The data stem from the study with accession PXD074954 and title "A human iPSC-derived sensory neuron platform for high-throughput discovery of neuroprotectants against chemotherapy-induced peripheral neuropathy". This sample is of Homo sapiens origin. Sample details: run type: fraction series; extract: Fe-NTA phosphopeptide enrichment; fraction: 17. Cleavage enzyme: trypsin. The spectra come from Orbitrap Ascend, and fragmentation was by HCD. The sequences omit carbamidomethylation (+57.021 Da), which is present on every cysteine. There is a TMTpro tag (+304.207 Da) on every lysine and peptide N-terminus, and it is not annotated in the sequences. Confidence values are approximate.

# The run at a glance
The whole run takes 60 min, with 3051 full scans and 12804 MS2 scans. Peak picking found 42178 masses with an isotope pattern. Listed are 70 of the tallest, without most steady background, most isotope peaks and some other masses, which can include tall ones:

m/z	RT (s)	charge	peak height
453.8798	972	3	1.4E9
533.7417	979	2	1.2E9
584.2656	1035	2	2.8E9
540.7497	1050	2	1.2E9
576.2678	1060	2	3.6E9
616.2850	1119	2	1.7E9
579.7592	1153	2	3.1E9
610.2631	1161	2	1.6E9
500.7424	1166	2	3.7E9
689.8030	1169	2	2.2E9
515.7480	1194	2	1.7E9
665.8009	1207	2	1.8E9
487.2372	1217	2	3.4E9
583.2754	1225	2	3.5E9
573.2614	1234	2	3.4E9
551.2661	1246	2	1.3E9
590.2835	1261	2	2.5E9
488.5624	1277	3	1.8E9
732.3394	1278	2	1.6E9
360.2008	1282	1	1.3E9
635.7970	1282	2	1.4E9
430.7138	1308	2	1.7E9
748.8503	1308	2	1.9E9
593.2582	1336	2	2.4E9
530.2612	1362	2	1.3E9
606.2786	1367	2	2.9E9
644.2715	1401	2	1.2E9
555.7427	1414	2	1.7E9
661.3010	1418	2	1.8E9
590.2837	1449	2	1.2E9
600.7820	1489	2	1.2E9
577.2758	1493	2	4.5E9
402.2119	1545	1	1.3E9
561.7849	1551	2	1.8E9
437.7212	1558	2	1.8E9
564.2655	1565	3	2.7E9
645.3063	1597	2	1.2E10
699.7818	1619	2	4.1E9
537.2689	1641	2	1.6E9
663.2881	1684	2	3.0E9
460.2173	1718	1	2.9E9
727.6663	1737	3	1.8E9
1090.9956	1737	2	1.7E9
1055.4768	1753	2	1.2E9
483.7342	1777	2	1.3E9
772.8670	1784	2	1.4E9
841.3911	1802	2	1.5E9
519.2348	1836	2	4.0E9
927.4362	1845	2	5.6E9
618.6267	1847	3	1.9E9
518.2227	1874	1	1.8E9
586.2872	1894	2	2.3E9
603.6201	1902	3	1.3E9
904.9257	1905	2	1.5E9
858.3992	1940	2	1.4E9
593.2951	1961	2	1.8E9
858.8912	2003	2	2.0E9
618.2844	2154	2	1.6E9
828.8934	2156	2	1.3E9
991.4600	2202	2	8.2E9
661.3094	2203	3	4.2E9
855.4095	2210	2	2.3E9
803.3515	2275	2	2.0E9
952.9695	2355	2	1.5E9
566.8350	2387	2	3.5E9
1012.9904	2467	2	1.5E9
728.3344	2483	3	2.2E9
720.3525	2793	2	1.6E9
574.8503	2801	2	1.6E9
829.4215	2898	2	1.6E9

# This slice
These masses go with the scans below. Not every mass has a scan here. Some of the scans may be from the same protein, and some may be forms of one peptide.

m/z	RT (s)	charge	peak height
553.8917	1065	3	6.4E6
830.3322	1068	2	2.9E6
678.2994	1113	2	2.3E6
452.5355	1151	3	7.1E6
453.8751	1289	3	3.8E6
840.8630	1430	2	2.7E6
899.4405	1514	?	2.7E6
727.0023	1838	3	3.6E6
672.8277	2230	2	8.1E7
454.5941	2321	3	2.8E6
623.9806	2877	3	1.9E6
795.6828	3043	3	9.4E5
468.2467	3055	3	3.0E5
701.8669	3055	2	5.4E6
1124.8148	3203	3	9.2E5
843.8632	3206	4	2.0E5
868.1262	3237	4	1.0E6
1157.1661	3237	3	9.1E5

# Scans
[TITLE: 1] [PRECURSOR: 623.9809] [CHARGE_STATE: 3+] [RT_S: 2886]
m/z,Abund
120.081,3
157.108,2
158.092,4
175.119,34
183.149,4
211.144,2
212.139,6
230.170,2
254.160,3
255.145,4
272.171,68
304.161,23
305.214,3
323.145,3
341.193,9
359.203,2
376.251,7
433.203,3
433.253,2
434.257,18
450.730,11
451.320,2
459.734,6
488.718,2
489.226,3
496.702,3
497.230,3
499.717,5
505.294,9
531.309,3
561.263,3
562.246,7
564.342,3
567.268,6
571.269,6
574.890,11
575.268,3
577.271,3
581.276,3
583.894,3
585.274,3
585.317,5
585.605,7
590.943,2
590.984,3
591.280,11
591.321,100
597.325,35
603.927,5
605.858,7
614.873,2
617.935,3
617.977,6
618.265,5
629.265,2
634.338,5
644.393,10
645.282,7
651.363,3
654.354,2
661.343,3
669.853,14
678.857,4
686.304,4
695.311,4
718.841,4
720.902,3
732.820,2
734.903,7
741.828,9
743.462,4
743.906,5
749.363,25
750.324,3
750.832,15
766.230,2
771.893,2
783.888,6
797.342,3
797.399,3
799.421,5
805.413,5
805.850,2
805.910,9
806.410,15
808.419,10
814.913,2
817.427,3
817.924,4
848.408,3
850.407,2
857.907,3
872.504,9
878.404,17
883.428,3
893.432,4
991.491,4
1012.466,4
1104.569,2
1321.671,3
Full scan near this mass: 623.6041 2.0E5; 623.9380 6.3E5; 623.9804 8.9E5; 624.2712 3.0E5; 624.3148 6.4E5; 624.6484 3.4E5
Matches:
1. EPIVEVRT(ph)EEER - 0.99
Protein: Neural cell adhesion molecule 1 (NCAM1, P13591)
Assignments: y1 +R 175.119; y2 +E 304.161; y3 +E 433.203; y4 +E 562.246; y7^2+ +VRT(ph) 499.717; y11^2+ 718.841; b1 +E 434.257; b2 +P 531.309; b3 +I 644.393; b4 +V 743.462; b5 +E 872.504; b7^2+ +VR 564.342; b10^2+ +T(ph)EE 783.888; b11^2+ +E 848.408; y1-18 157.108; y1-17 158.092; y5-98 645.282; y5-98^2+ 323.145; y7-98^2+ 450.730; y11-98^2+ 669.853; b8-98^2+ 605.858; b10-98^2+ 734.903; b11-98^2+ 799.421; precursor-98^3+ 591.321; precursor-18^3+ 617.977; cleaved tag 305.214

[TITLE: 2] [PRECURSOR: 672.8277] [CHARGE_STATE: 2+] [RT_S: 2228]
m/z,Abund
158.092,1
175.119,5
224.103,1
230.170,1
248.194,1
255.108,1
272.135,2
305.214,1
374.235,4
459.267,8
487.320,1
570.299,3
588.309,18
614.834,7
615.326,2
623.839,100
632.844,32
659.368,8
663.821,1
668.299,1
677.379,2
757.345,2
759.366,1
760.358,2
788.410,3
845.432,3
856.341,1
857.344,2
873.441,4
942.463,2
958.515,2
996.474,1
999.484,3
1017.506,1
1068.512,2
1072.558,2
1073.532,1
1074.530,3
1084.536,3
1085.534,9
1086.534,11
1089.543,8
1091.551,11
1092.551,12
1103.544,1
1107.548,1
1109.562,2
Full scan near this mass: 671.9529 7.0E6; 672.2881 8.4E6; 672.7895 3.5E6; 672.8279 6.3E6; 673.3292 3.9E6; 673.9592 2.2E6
Matches:
1. S(ph)LGDEGLNR - 0.99
Protein: 1-phosphatidylinositol 4,5-bisphosphate phosphodiesterase beta-3 (PLCB3, Q01970)
Assignments: y1 +R 175.119; y4 +GLN 459.267; y5 +E 588.309; y7 +GD 760.358; y8 +L 873.441; b4 757.345; y1-17 158.092; y2-17 272.135; y5-18 570.299; b2-98 487.320; b4-98 659.368; b5-98 788.410; b6-98 845.432; b7-98 958.515; b8-98 1072.558; precursor-98^2+ 623.839; precursor-18^2+ 663.821; cleaved tag 305.214

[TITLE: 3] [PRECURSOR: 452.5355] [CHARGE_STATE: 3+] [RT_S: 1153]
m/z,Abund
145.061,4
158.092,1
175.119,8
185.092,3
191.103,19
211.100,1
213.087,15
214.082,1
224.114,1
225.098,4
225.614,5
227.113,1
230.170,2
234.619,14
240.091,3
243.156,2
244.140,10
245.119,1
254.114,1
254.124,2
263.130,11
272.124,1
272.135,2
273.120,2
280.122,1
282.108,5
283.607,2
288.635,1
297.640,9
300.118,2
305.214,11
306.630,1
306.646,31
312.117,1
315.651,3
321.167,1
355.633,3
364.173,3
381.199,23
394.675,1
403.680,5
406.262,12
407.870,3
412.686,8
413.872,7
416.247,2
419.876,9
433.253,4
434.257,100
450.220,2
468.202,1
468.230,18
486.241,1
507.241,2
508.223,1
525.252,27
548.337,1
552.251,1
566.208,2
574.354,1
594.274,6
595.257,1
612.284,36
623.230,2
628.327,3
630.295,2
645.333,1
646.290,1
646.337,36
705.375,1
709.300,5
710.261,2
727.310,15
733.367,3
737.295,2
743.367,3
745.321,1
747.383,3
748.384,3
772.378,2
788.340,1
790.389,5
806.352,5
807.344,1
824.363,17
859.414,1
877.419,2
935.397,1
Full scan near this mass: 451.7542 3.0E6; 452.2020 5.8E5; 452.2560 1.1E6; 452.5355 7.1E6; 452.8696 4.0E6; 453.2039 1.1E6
Matches:
1. EPDSGSHS(ph)R - 0.99
Protein: WW domain-containing transcription regulator protein 1 (WWTR1, Q9GZV5)
Assignments: y1 +R 175.119; y3^2+ +HS(ph) 240.091; y4 +S 566.208; y4^2+ 283.607; y5 +G 623.230; y5^2+ 312.117; y6 +S 710.261; y6^2+ 355.633; b1 +E 434.257; b3 +PD 646.337; b4 +S 733.367; b5 +G 790.389; b6 +S 877.419; y1-17 158.092; y2-98 244.140; y3-98 381.199; y3-98^2+ 191.103; y4-98 468.230; y4-98^2+ 234.619; y5-98 525.252; y5-98^2+ 263.130; y6-98 612.284; y6-98^2+ 306.646; y7-98 727.310; y8-98 824.363; y8-98^2+ 412.686; b3-18 628.327; b5-18 772.378; b6-18 859.414; a1 406.262; a4 705.375; precursor-98^3+ 419.876; int(SG) 145.061; int(PD-28) 185.092; int(PD) 213.087; int(SH) 225.098; int(PDS-18) 282.108; int(PDS) 300.118; cleaved tag 305.214

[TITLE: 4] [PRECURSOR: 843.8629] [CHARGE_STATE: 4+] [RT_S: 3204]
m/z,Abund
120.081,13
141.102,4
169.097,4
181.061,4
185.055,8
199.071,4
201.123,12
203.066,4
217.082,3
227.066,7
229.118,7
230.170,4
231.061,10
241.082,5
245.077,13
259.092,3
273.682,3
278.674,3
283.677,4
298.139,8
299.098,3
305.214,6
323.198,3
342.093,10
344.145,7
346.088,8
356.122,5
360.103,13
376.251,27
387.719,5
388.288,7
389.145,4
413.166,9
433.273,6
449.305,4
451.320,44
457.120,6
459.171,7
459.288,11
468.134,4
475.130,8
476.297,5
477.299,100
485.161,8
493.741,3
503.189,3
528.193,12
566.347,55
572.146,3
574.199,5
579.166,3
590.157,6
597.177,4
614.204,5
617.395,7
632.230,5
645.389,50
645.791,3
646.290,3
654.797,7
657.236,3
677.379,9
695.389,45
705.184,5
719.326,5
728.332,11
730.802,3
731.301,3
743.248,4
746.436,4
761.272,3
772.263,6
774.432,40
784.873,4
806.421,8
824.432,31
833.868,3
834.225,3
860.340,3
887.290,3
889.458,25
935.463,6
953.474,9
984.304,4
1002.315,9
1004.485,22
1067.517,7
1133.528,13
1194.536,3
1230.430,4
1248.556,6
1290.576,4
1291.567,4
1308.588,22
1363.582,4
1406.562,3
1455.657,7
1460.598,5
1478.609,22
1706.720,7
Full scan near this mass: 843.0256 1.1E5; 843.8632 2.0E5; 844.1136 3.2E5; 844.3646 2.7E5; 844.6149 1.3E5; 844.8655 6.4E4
Matches:
1. ATPAEDDEDDDIDLFGS(ph)DNEEEDK - 0.99
Protein: Elongation factor 1-delta (EEF1D, P29692)
Assignments: y1 +K 451.320; y2 +D 566.347; y2^2+ 283.677; y3 +E 695.389; y4 +E 824.432; y5 +E 953.474; y6 +N 1067.517; y9 +GS(ph)D 1406.562; y11^2+ +LF 833.868; b1 +A 376.251; b2 +T 477.299; b4 +PA 645.389; b5 +E 774.432; b6 +D 889.458; b7 +D 1004.485; b8 +E 1133.528; b9 +D 1248.556; b10 +D 1363.582; b11 +D 1478.609; b13 +ID 1706.720; y3-18 677.379; y4-18 806.421; y5-18 935.463; y9-98 1308.588; y9-98^2+ 654.797; y10-98 1455.657; y10-98^2+ 728.332; y11-98^2+ 784.873; b2-18 459.288; b11-18 1460.598; a2 449.305; a4 617.395; a5 746.436; int(PA-28) 141.102; int(PA) 169.097; int(DI-28) 201.123; int(DD-28) 203.066; int(ED-28) 217.082; int(ED-18) 227.066; int(DI) 229.118; int(DD) 231.061; int(EE-18) 241.082; int(ED) 245.077; int(EE) 259.092; int(PAE) 298.139; int(EDD-18) 342.093; int(DDI) 344.145; int(DDD) 346.088; int(EDD) 360.103; int(PAED) 413.166; int(DDDI) 459.171; int(DDED) 475.130; int(PAEDD) 528.193; int(PAEDDE) 657.236; imm. F 120.081; cleaved tag 305.214

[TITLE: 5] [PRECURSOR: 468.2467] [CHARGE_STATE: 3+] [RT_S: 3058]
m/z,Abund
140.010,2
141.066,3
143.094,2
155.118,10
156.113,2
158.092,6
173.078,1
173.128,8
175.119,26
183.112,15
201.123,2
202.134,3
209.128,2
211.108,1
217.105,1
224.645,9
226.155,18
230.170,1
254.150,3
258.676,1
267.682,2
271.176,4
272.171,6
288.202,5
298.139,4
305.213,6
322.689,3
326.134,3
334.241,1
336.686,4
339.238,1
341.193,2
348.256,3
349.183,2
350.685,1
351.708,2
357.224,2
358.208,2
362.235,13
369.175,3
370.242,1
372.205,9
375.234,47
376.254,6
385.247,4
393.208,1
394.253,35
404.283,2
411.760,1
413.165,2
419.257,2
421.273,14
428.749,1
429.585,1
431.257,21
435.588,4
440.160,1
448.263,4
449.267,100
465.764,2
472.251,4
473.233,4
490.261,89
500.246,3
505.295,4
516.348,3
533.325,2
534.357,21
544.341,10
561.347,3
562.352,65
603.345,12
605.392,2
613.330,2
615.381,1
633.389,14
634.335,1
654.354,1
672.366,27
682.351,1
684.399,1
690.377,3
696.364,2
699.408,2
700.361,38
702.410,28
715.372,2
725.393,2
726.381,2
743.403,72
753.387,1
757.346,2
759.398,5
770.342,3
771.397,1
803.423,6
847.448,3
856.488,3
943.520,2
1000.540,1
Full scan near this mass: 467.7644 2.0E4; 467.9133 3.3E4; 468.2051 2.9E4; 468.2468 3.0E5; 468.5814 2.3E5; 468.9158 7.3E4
Matches:
1. GSLAS(ph)LDSLR - 0.99
Protein: Catenin delta-1 (CTNND1, O60716)
Assignments: y1 +R 175.119; y2 +L 288.202; y3 +S 375.234; y4 +D 490.261; y5 +L 603.345; y6 +S(ph) 770.342; b1 +G 362.235; b2 +S 449.267; b3 +L 562.352; b4 +A 633.389; y1-17 158.092; y2-17 271.176; y3-18 357.224; y3-17 358.208; y4-18 472.251; y4-17 473.233; y6-98 672.366; y6-98^2+ 336.686; y7-98 743.403; y7-98^2+ 372.205; y8-98 856.488; y8-98^2+ 428.749; y9-98 943.520; b2-18 431.257; b3-18 544.341; b4-18 615.381; b5-98 702.410; a1 334.241; a2 421.273; a3 534.357; a4 605.392; precursor-98^3+ 435.588; int(SL-28) 173.128; int(SL-18) 183.112; int(SL) 201.123; cleaved tag 305.213

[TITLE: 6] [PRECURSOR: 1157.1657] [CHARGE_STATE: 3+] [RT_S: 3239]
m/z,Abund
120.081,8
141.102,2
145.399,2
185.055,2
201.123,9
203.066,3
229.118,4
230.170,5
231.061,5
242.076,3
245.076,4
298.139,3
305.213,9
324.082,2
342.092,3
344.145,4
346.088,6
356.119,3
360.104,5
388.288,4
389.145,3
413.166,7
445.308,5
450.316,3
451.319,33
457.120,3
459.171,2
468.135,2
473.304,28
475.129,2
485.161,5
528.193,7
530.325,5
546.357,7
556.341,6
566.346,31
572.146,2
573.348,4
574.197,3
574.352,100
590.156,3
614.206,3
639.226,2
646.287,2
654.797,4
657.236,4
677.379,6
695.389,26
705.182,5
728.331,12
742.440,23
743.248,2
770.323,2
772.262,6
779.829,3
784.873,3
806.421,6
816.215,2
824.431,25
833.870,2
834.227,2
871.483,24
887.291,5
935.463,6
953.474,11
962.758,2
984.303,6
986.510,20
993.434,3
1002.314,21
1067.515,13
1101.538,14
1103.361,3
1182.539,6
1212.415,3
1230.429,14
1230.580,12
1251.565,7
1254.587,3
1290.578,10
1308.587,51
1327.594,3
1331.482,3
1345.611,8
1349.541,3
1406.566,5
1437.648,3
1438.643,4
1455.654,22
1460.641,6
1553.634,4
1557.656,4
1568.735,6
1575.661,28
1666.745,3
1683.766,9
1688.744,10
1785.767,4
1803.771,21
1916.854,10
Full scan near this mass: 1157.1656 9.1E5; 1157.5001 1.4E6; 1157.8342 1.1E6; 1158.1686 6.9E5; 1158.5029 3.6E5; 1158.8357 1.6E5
Relative to scan 4, this peptide measures about 97.05 Da heavier. The peaks in common include that scan's y1, y2, y3, y4, y5, y6 and y9. Shifted by that mass: scan 4's b1 to 473.304 (b2 here), b2 to 574.352 (b3 here), b4 to 742.440 (b5 here), b5 to 871.483 (b6 here), b6 to 986.510 (b7 here).
Matches:
1. PATPAEDDEDDDIDLFGS(ph)DNEEEDK - 0.99
Protein: Elongation factor 1-delta (EEF1D, P29692)
Assignments: y1 +K 451.319; y2 +D 566.346; y3 +E 695.389; y4 +E 824.431; y5 +E 953.474; y6 +N 1067.515; y7 +D 1182.539; y8 +S(ph) 1349.541; y9 +G 1406.566; y10 +F 1553.634; b2 +PA 473.304; b3 +T 574.352; b5 +PA 742.440; b6 +E 871.483; b7 +D 986.510; b8 +D 1101.538; b9 +E 1230.580; b10 +D 1345.611; b11 +D 1460.641; b12 +D 1575.661; b13 +I 1688.744; b14 +D 1803.771; b15 +L 1916.854; y3-18 677.379; y4-18 806.421; y5-18 935.463; y8-98 1251.565; y9-98 1308.587; y9-98^2+ 654.797; y10-98 1455.654; y10-98^2+ 728.331; y11-98 1568.735; y11-98^2+ 784.873; y12-98 1683.766; b3-18 556.341; b10-18 1327.594; b12-18 1557.656; b14-18 1785.767; a2 445.308; a3 546.357; int(DI-28) 201.123; int(DD-28) 203.066; int(DI) 229.118; int(DD) 231.061; int(ED) 245.076; int(PAE) 298.139; int(EDD-18) 342.092; int(DDI) 344.145; int(DDD) 346.088; int(EDD) 360.104; int(PAED) 413.166; int(DDDI) 459.171; int(DDED) 475.129; int(PAEDD) 528.193; int(PAEDDE) 657.236; imm. F 120.081; cleaved tag 305.213

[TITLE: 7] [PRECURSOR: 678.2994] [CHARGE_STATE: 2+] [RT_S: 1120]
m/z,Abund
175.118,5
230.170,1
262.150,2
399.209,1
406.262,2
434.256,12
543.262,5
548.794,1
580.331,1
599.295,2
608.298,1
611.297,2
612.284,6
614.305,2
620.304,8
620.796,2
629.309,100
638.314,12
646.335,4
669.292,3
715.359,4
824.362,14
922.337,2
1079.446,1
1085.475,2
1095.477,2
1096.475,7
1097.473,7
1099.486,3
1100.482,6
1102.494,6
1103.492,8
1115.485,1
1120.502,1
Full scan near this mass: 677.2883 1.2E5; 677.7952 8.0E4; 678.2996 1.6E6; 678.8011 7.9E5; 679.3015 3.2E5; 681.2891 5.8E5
The same neutral mass as scan 3, in a different charge state. A modification may sit on another residue here, which would move the fragments between the two sites. Recurring here: that scan's b1, b3 and y1.
Matches:
1. EPDS(ph)GSHSR - 0.95
Protein: WW domain-containing transcription regulator protein 1 (WWTR1, Q9GZV5)
Assignments: y1 +R 175.118; y2 +S 262.150; y3 +H 399.209; y5 +GS 543.262; y8 +PDS(ph) 922.337; b1 +E 434.256; b3 +PD 646.335; y6-98 612.284; y8-98 824.362; b4-98 715.359; a1 406.262; precursor-98^2+ 629.309; precursor-18^2+ 669.292

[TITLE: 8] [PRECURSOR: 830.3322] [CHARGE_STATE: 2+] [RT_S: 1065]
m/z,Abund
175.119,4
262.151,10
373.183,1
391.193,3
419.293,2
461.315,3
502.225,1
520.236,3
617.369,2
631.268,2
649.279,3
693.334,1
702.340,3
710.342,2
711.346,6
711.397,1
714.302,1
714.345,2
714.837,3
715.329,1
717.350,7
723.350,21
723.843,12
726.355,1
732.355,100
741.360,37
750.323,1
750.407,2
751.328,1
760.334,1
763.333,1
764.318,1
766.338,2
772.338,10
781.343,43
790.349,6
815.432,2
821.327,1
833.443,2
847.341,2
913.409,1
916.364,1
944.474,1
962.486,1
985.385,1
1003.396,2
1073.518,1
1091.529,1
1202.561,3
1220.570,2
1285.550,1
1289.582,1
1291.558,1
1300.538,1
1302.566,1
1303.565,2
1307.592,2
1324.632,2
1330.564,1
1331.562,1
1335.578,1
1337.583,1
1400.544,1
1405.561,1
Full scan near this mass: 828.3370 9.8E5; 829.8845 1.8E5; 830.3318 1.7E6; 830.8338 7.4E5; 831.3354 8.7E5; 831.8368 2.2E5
Matches:
1. RSS(ph)DT(ph)EEESR - 0.40
2. RS(ph)SDT(ph)EEESR - 0.25
3. RSS(ph)DTEEES(ph)R - 0.15
4. RS(ph)SDTEEES(ph)R - 0.05
Protein: Serine/Arginine-related protein 53 (RSRC1, Q96IZ7)
Assignments (top candidate): y1 +R 175.119; y2 +S 262.151; y3 +E 391.193; y4 +E 520.236; y5 +E 649.279; b1 +R 461.315; y3-18 373.183; y4-18 502.225; y5-18 631.268; y7-98 847.341; b3-98 617.369; b5-98 913.409; b8-98 1300.538; precursor-98^2+ 781.343; precursor-18^2+ 821.327

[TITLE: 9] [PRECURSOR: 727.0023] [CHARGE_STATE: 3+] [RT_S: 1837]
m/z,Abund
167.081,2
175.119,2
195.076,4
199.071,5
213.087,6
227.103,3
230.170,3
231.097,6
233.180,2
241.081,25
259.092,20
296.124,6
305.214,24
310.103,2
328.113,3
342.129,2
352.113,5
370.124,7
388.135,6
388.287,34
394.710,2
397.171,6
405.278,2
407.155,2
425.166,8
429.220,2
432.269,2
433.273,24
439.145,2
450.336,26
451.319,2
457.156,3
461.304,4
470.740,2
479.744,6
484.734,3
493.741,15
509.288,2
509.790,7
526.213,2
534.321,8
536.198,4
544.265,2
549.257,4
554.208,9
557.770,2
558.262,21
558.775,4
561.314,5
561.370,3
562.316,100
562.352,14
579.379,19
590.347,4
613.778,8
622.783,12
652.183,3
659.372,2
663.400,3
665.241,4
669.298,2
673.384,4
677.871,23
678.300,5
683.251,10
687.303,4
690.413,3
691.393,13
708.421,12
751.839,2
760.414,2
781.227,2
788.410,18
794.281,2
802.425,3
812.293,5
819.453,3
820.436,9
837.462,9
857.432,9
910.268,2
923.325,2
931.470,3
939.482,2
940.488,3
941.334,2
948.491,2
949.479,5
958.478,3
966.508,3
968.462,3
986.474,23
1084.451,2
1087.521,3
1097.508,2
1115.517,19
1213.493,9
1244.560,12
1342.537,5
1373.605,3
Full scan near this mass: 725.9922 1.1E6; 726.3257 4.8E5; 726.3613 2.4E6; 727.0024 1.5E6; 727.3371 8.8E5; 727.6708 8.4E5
Matches: no confident match

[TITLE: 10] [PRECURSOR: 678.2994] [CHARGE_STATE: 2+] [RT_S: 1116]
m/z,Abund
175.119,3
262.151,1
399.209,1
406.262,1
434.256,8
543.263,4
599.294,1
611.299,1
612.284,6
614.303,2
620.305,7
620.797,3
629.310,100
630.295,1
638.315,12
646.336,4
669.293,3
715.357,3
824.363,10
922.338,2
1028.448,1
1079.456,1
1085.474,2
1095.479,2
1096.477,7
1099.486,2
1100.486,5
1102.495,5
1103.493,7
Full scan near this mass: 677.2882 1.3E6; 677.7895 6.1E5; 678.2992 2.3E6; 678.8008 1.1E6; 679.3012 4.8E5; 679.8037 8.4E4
The same precursor as scan 7 and at about the same time. Shared peaks include that scan's b1, b3, y1, y2, y3, y5 and y8.
Matches:
1. EPDS(ph)GSHSR - 0.95
Protein: WW domain-containing transcription regulator protein 1 (WWTR1, Q9GZV5)
Assignments: y1 +R 175.119; y2 +S 262.151; y3 +H 399.209; y5 +GS 543.263; y8 +PDS(ph) 922.338; b1 +E 434.256; b3 +PD 646.336; y6-98 612.284; y8-98 824.363; b4-98 715.357; a1 406.262; precursor-98^2+ 629.310; precursor-18^2+ 669.293

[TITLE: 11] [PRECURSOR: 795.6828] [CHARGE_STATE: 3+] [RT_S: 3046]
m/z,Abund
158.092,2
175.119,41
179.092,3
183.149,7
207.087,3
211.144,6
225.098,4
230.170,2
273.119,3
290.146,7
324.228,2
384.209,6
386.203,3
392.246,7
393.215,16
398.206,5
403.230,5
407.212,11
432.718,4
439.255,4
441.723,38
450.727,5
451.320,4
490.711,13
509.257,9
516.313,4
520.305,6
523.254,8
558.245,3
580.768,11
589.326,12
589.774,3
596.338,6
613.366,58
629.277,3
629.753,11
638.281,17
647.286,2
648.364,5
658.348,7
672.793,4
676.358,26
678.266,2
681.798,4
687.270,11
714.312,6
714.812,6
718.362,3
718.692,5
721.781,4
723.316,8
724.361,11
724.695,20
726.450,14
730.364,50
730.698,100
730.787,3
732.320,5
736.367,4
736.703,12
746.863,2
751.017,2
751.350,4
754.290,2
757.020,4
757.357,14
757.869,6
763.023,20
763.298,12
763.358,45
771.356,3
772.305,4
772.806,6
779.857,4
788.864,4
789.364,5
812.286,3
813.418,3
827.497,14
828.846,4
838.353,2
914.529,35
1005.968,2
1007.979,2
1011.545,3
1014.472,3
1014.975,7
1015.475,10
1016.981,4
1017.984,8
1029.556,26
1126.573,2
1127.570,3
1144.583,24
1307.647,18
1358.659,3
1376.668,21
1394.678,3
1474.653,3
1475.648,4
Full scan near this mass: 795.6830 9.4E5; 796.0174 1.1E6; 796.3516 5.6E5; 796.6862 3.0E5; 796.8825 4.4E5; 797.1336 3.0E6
Matches:
1. SQS(ph)SHS(ph)YDDSTLPLIDR - 0.80
2. SQSS(ph)HS(ph)YDDSTLPLIDR - 0.20
Protein: Catenin delta-1 (CTNND1, O60716)
Assignments (top candidate): y1 +R 175.119; y2 +D 290.146; y3 +I 403.230; y4 +L 516.313; y5 +P 613.366; y6 +L 726.450; y7 +T 827.497; y8 +S 914.529; y9 +D 1029.556; y10 +D 1144.583; y11 +Y 1307.647; y12 +S(ph) 1474.653; b1 +S 392.246; b2 +Q 520.305; y1-17 158.092; y2-17 273.119; y3-17 386.203; y5-17 596.338; y9-18 1011.545; y10-18 1126.573; y12-98 1376.668; b3-98 589.326; b4-98 676.358; b5-98 813.418; b5-98^2+ 407.212; b6-98^2+ 490.711; b8-98^2+ 629.753; b9-98^2+ 687.270; b10-98^2+ 730.787; precursor-98^3+ 763.023; int(LP-28) 183.149; int(SH-18) 207.087; int(LP) 211.144; int(SH) 225.098; int(LPL) 324.228; int(PLID) 439.255; precursor-98^3+ isotope 763.358; y10-18 isotope 1127.570; y12 isotope 1475.648

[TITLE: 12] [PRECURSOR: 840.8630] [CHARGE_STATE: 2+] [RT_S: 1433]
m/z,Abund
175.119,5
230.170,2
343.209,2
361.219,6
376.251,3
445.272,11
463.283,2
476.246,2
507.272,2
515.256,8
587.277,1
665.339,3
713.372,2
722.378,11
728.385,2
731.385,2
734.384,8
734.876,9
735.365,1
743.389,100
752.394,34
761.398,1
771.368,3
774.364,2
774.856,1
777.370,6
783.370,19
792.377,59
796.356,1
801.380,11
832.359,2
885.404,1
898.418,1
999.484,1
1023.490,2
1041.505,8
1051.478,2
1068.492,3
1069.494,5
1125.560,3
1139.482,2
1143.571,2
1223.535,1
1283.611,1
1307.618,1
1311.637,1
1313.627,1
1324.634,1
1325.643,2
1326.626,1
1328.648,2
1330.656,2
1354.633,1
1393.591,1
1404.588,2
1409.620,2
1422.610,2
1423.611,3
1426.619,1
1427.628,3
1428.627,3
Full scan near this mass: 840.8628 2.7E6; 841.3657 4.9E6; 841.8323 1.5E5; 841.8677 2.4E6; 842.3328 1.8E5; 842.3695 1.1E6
Matches:
1. SDNNYST(ph)PNER - 0.60
2. SDNNYS(ph)TPNER - 0.30
Protein: a variant or close relative of Catenin delta-1 (CTNND1, O60716)
Assignments (top candidate): y1 +R 175.119; y4 +PNE 515.256; b2 +SD 507.272; b4 +NN 735.365; b5 +Y 898.418; b7-98 1068.492

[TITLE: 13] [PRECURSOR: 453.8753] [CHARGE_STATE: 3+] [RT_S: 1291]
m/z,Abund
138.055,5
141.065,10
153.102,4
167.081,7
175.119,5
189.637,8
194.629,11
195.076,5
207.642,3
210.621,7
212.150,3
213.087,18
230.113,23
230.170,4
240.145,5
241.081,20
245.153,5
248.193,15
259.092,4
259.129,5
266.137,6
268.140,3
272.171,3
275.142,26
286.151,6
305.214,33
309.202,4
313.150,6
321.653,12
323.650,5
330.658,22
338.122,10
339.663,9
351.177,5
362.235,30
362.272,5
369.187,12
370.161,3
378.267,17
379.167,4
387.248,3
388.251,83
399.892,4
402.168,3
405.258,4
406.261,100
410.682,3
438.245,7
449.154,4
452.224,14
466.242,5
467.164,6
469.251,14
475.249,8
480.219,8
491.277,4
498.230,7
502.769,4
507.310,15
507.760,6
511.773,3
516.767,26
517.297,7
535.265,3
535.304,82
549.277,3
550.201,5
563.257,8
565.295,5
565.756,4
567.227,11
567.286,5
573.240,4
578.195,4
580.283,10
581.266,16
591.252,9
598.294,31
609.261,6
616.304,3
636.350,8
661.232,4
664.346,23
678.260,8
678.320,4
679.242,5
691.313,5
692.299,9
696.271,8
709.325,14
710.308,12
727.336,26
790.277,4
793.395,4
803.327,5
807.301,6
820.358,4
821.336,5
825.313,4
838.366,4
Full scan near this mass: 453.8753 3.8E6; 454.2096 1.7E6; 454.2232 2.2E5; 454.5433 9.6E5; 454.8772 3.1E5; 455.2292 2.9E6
Matches:
1. TEEERT(ph)PN - 0.99
Protein: Neural cell adhesion molecule 1 (NCAM1, P13591)
Assignments: y2 +PN 230.113; y4 +RT(ph) 567.227; y5 +E 696.271; y6 +E 825.313; b1 +T 406.261; b2 +E 535.304; b3 +E 664.346; b4 +E 793.395; b5^2+ +R 475.249; b6^2+ +T(ph) 565.756; y2-17 213.087; y3-98 313.150; y4-98 469.251; y4-17 550.201; y5-98 598.294; y5-18 678.260; y5-17 679.242; y6-98 727.336; y6-18 807.301; b2-18 517.297; b5-18^2+ 466.242; b6-98^2+ 516.767; b7-98^2+ 565.295; a1 378.267; a2 507.310; a3 636.350; int(EE-18) 241.081; int(EE) 259.092; int(ER-18) 268.140; int(ER) 286.151; int(RT(ph)) 338.122; int(ERT(ph)-18) 449.154; int(ERT(ph)) 467.164; cleaved tag 305.214

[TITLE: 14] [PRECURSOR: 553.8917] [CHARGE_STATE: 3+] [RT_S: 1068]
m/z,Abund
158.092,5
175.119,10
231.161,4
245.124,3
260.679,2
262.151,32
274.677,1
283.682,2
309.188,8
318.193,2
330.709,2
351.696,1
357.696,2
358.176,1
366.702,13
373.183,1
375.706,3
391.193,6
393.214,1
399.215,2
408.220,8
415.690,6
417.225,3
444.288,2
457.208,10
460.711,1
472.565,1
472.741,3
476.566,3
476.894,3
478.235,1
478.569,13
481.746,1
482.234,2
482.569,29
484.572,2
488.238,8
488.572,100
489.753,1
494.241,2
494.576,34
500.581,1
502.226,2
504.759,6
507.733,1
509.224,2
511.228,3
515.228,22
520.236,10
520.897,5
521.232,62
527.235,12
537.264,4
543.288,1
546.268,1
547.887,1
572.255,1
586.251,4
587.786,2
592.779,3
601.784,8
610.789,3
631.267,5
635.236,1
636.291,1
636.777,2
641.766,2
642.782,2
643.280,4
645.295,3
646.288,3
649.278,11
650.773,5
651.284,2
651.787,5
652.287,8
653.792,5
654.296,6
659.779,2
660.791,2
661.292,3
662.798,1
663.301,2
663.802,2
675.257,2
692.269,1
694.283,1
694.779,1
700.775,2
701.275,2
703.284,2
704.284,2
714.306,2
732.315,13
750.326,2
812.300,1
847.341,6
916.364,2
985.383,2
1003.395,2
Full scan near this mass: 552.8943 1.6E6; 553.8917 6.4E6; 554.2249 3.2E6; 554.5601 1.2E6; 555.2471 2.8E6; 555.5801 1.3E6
Matches:
1. RSS(ph)DT(ph)EEESR - 0.85
2. RS(ph)SDT(ph)EEESR - 0.10
Protein: Serine/Arginine-related protein 53 (RSRC1, Q96IZ7)
Assignments (top candidate): y1 +R 175.119; y2 +S 262.151; y3 +E 391.193; y4 +E 520.236; y5 +E 649.278; b1^2+ +R 231.161; b2^2+ +S 274.677; b3^2+ +S(ph) 358.176; b4^2+ +D 415.690; b7^2+ +T(ph)EE 635.236; y1-17 158.092; y2-17 245.124; y3-18 373.183; y4-18 502.226; y5-18 631.267; y6-98 732.315; y7-98 847.341; b3-98^2+ 309.188; b4-98^2+ 366.702; b5-98^2+ 457.208; b7-98^2+ 586.251; b8-98^2+ 650.773; b9-98^2+ 694.283; precursor-98^3+ 521.232; precursor-18^3+ 547.887; b9-98^2+ isotope 694.779

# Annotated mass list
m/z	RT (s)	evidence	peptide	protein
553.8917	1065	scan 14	RSS(ph)DT(ph)EEESR (site uncertain)	RSRC1
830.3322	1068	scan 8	RSS(ph)DT(ph)EEESR (site uncertain)	RSRC1
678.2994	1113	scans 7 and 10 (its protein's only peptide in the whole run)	EPDS(ph)GSHSR	WWTR1 (rests on one peptide)
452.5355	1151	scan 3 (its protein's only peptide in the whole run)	EPDSGSHS(ph)R	WWTR1 (rests on one peptide)
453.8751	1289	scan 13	TEEERT(ph)PN	NCAM1
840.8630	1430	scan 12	SDNNYST(ph)PNER (site uncertain)	a variant or close relative of CTNND1
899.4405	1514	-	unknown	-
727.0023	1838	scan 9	unknown	-
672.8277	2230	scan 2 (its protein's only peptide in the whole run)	S(ph)LGDEGLNR	PLCB3 (rests on one peptide)
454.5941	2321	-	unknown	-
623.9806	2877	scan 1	EPIVEVRT(ph)EEER	NCAM1
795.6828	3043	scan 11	SQS(ph)SHS(ph)YDDSTLPLIDR (site uncertain)	CTNND1
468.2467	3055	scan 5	GSLAS(ph)LDSLR	CTNND1
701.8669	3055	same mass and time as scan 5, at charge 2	GSLAS(ph)LDSLR	CTNND1
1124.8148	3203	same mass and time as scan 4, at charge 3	ATPAEDDEDDDIDLFGS(ph)DNEEEDK	EEF1D
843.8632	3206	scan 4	ATPAEDDEDDDIDLFGS(ph)DNEEEDK	EEF1D
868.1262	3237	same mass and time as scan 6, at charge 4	PATPAEDDEDDDIDLFGS(ph)DNEEEDK	EEF1D
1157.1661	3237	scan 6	PATPAEDDEDDDIDLFGS(ph)DNEEEDK	EEF1D

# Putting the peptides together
- Scans 1 and 13: 2 peptides of Neural cell adhesion molecule 1 (NCAM1, P13591). These scans cover residues 786-800 of its 858 residues.
- Scans 4 and 6: 2 peptides of Elongation factor 1-delta (EEF1D, P29692). These scans cover residues 145-169 of its 281 residues.
- Scans 5, 11 and 12: 3 peptides of Catenin delta-1 (CTNND1, O60716) or of its close relatives.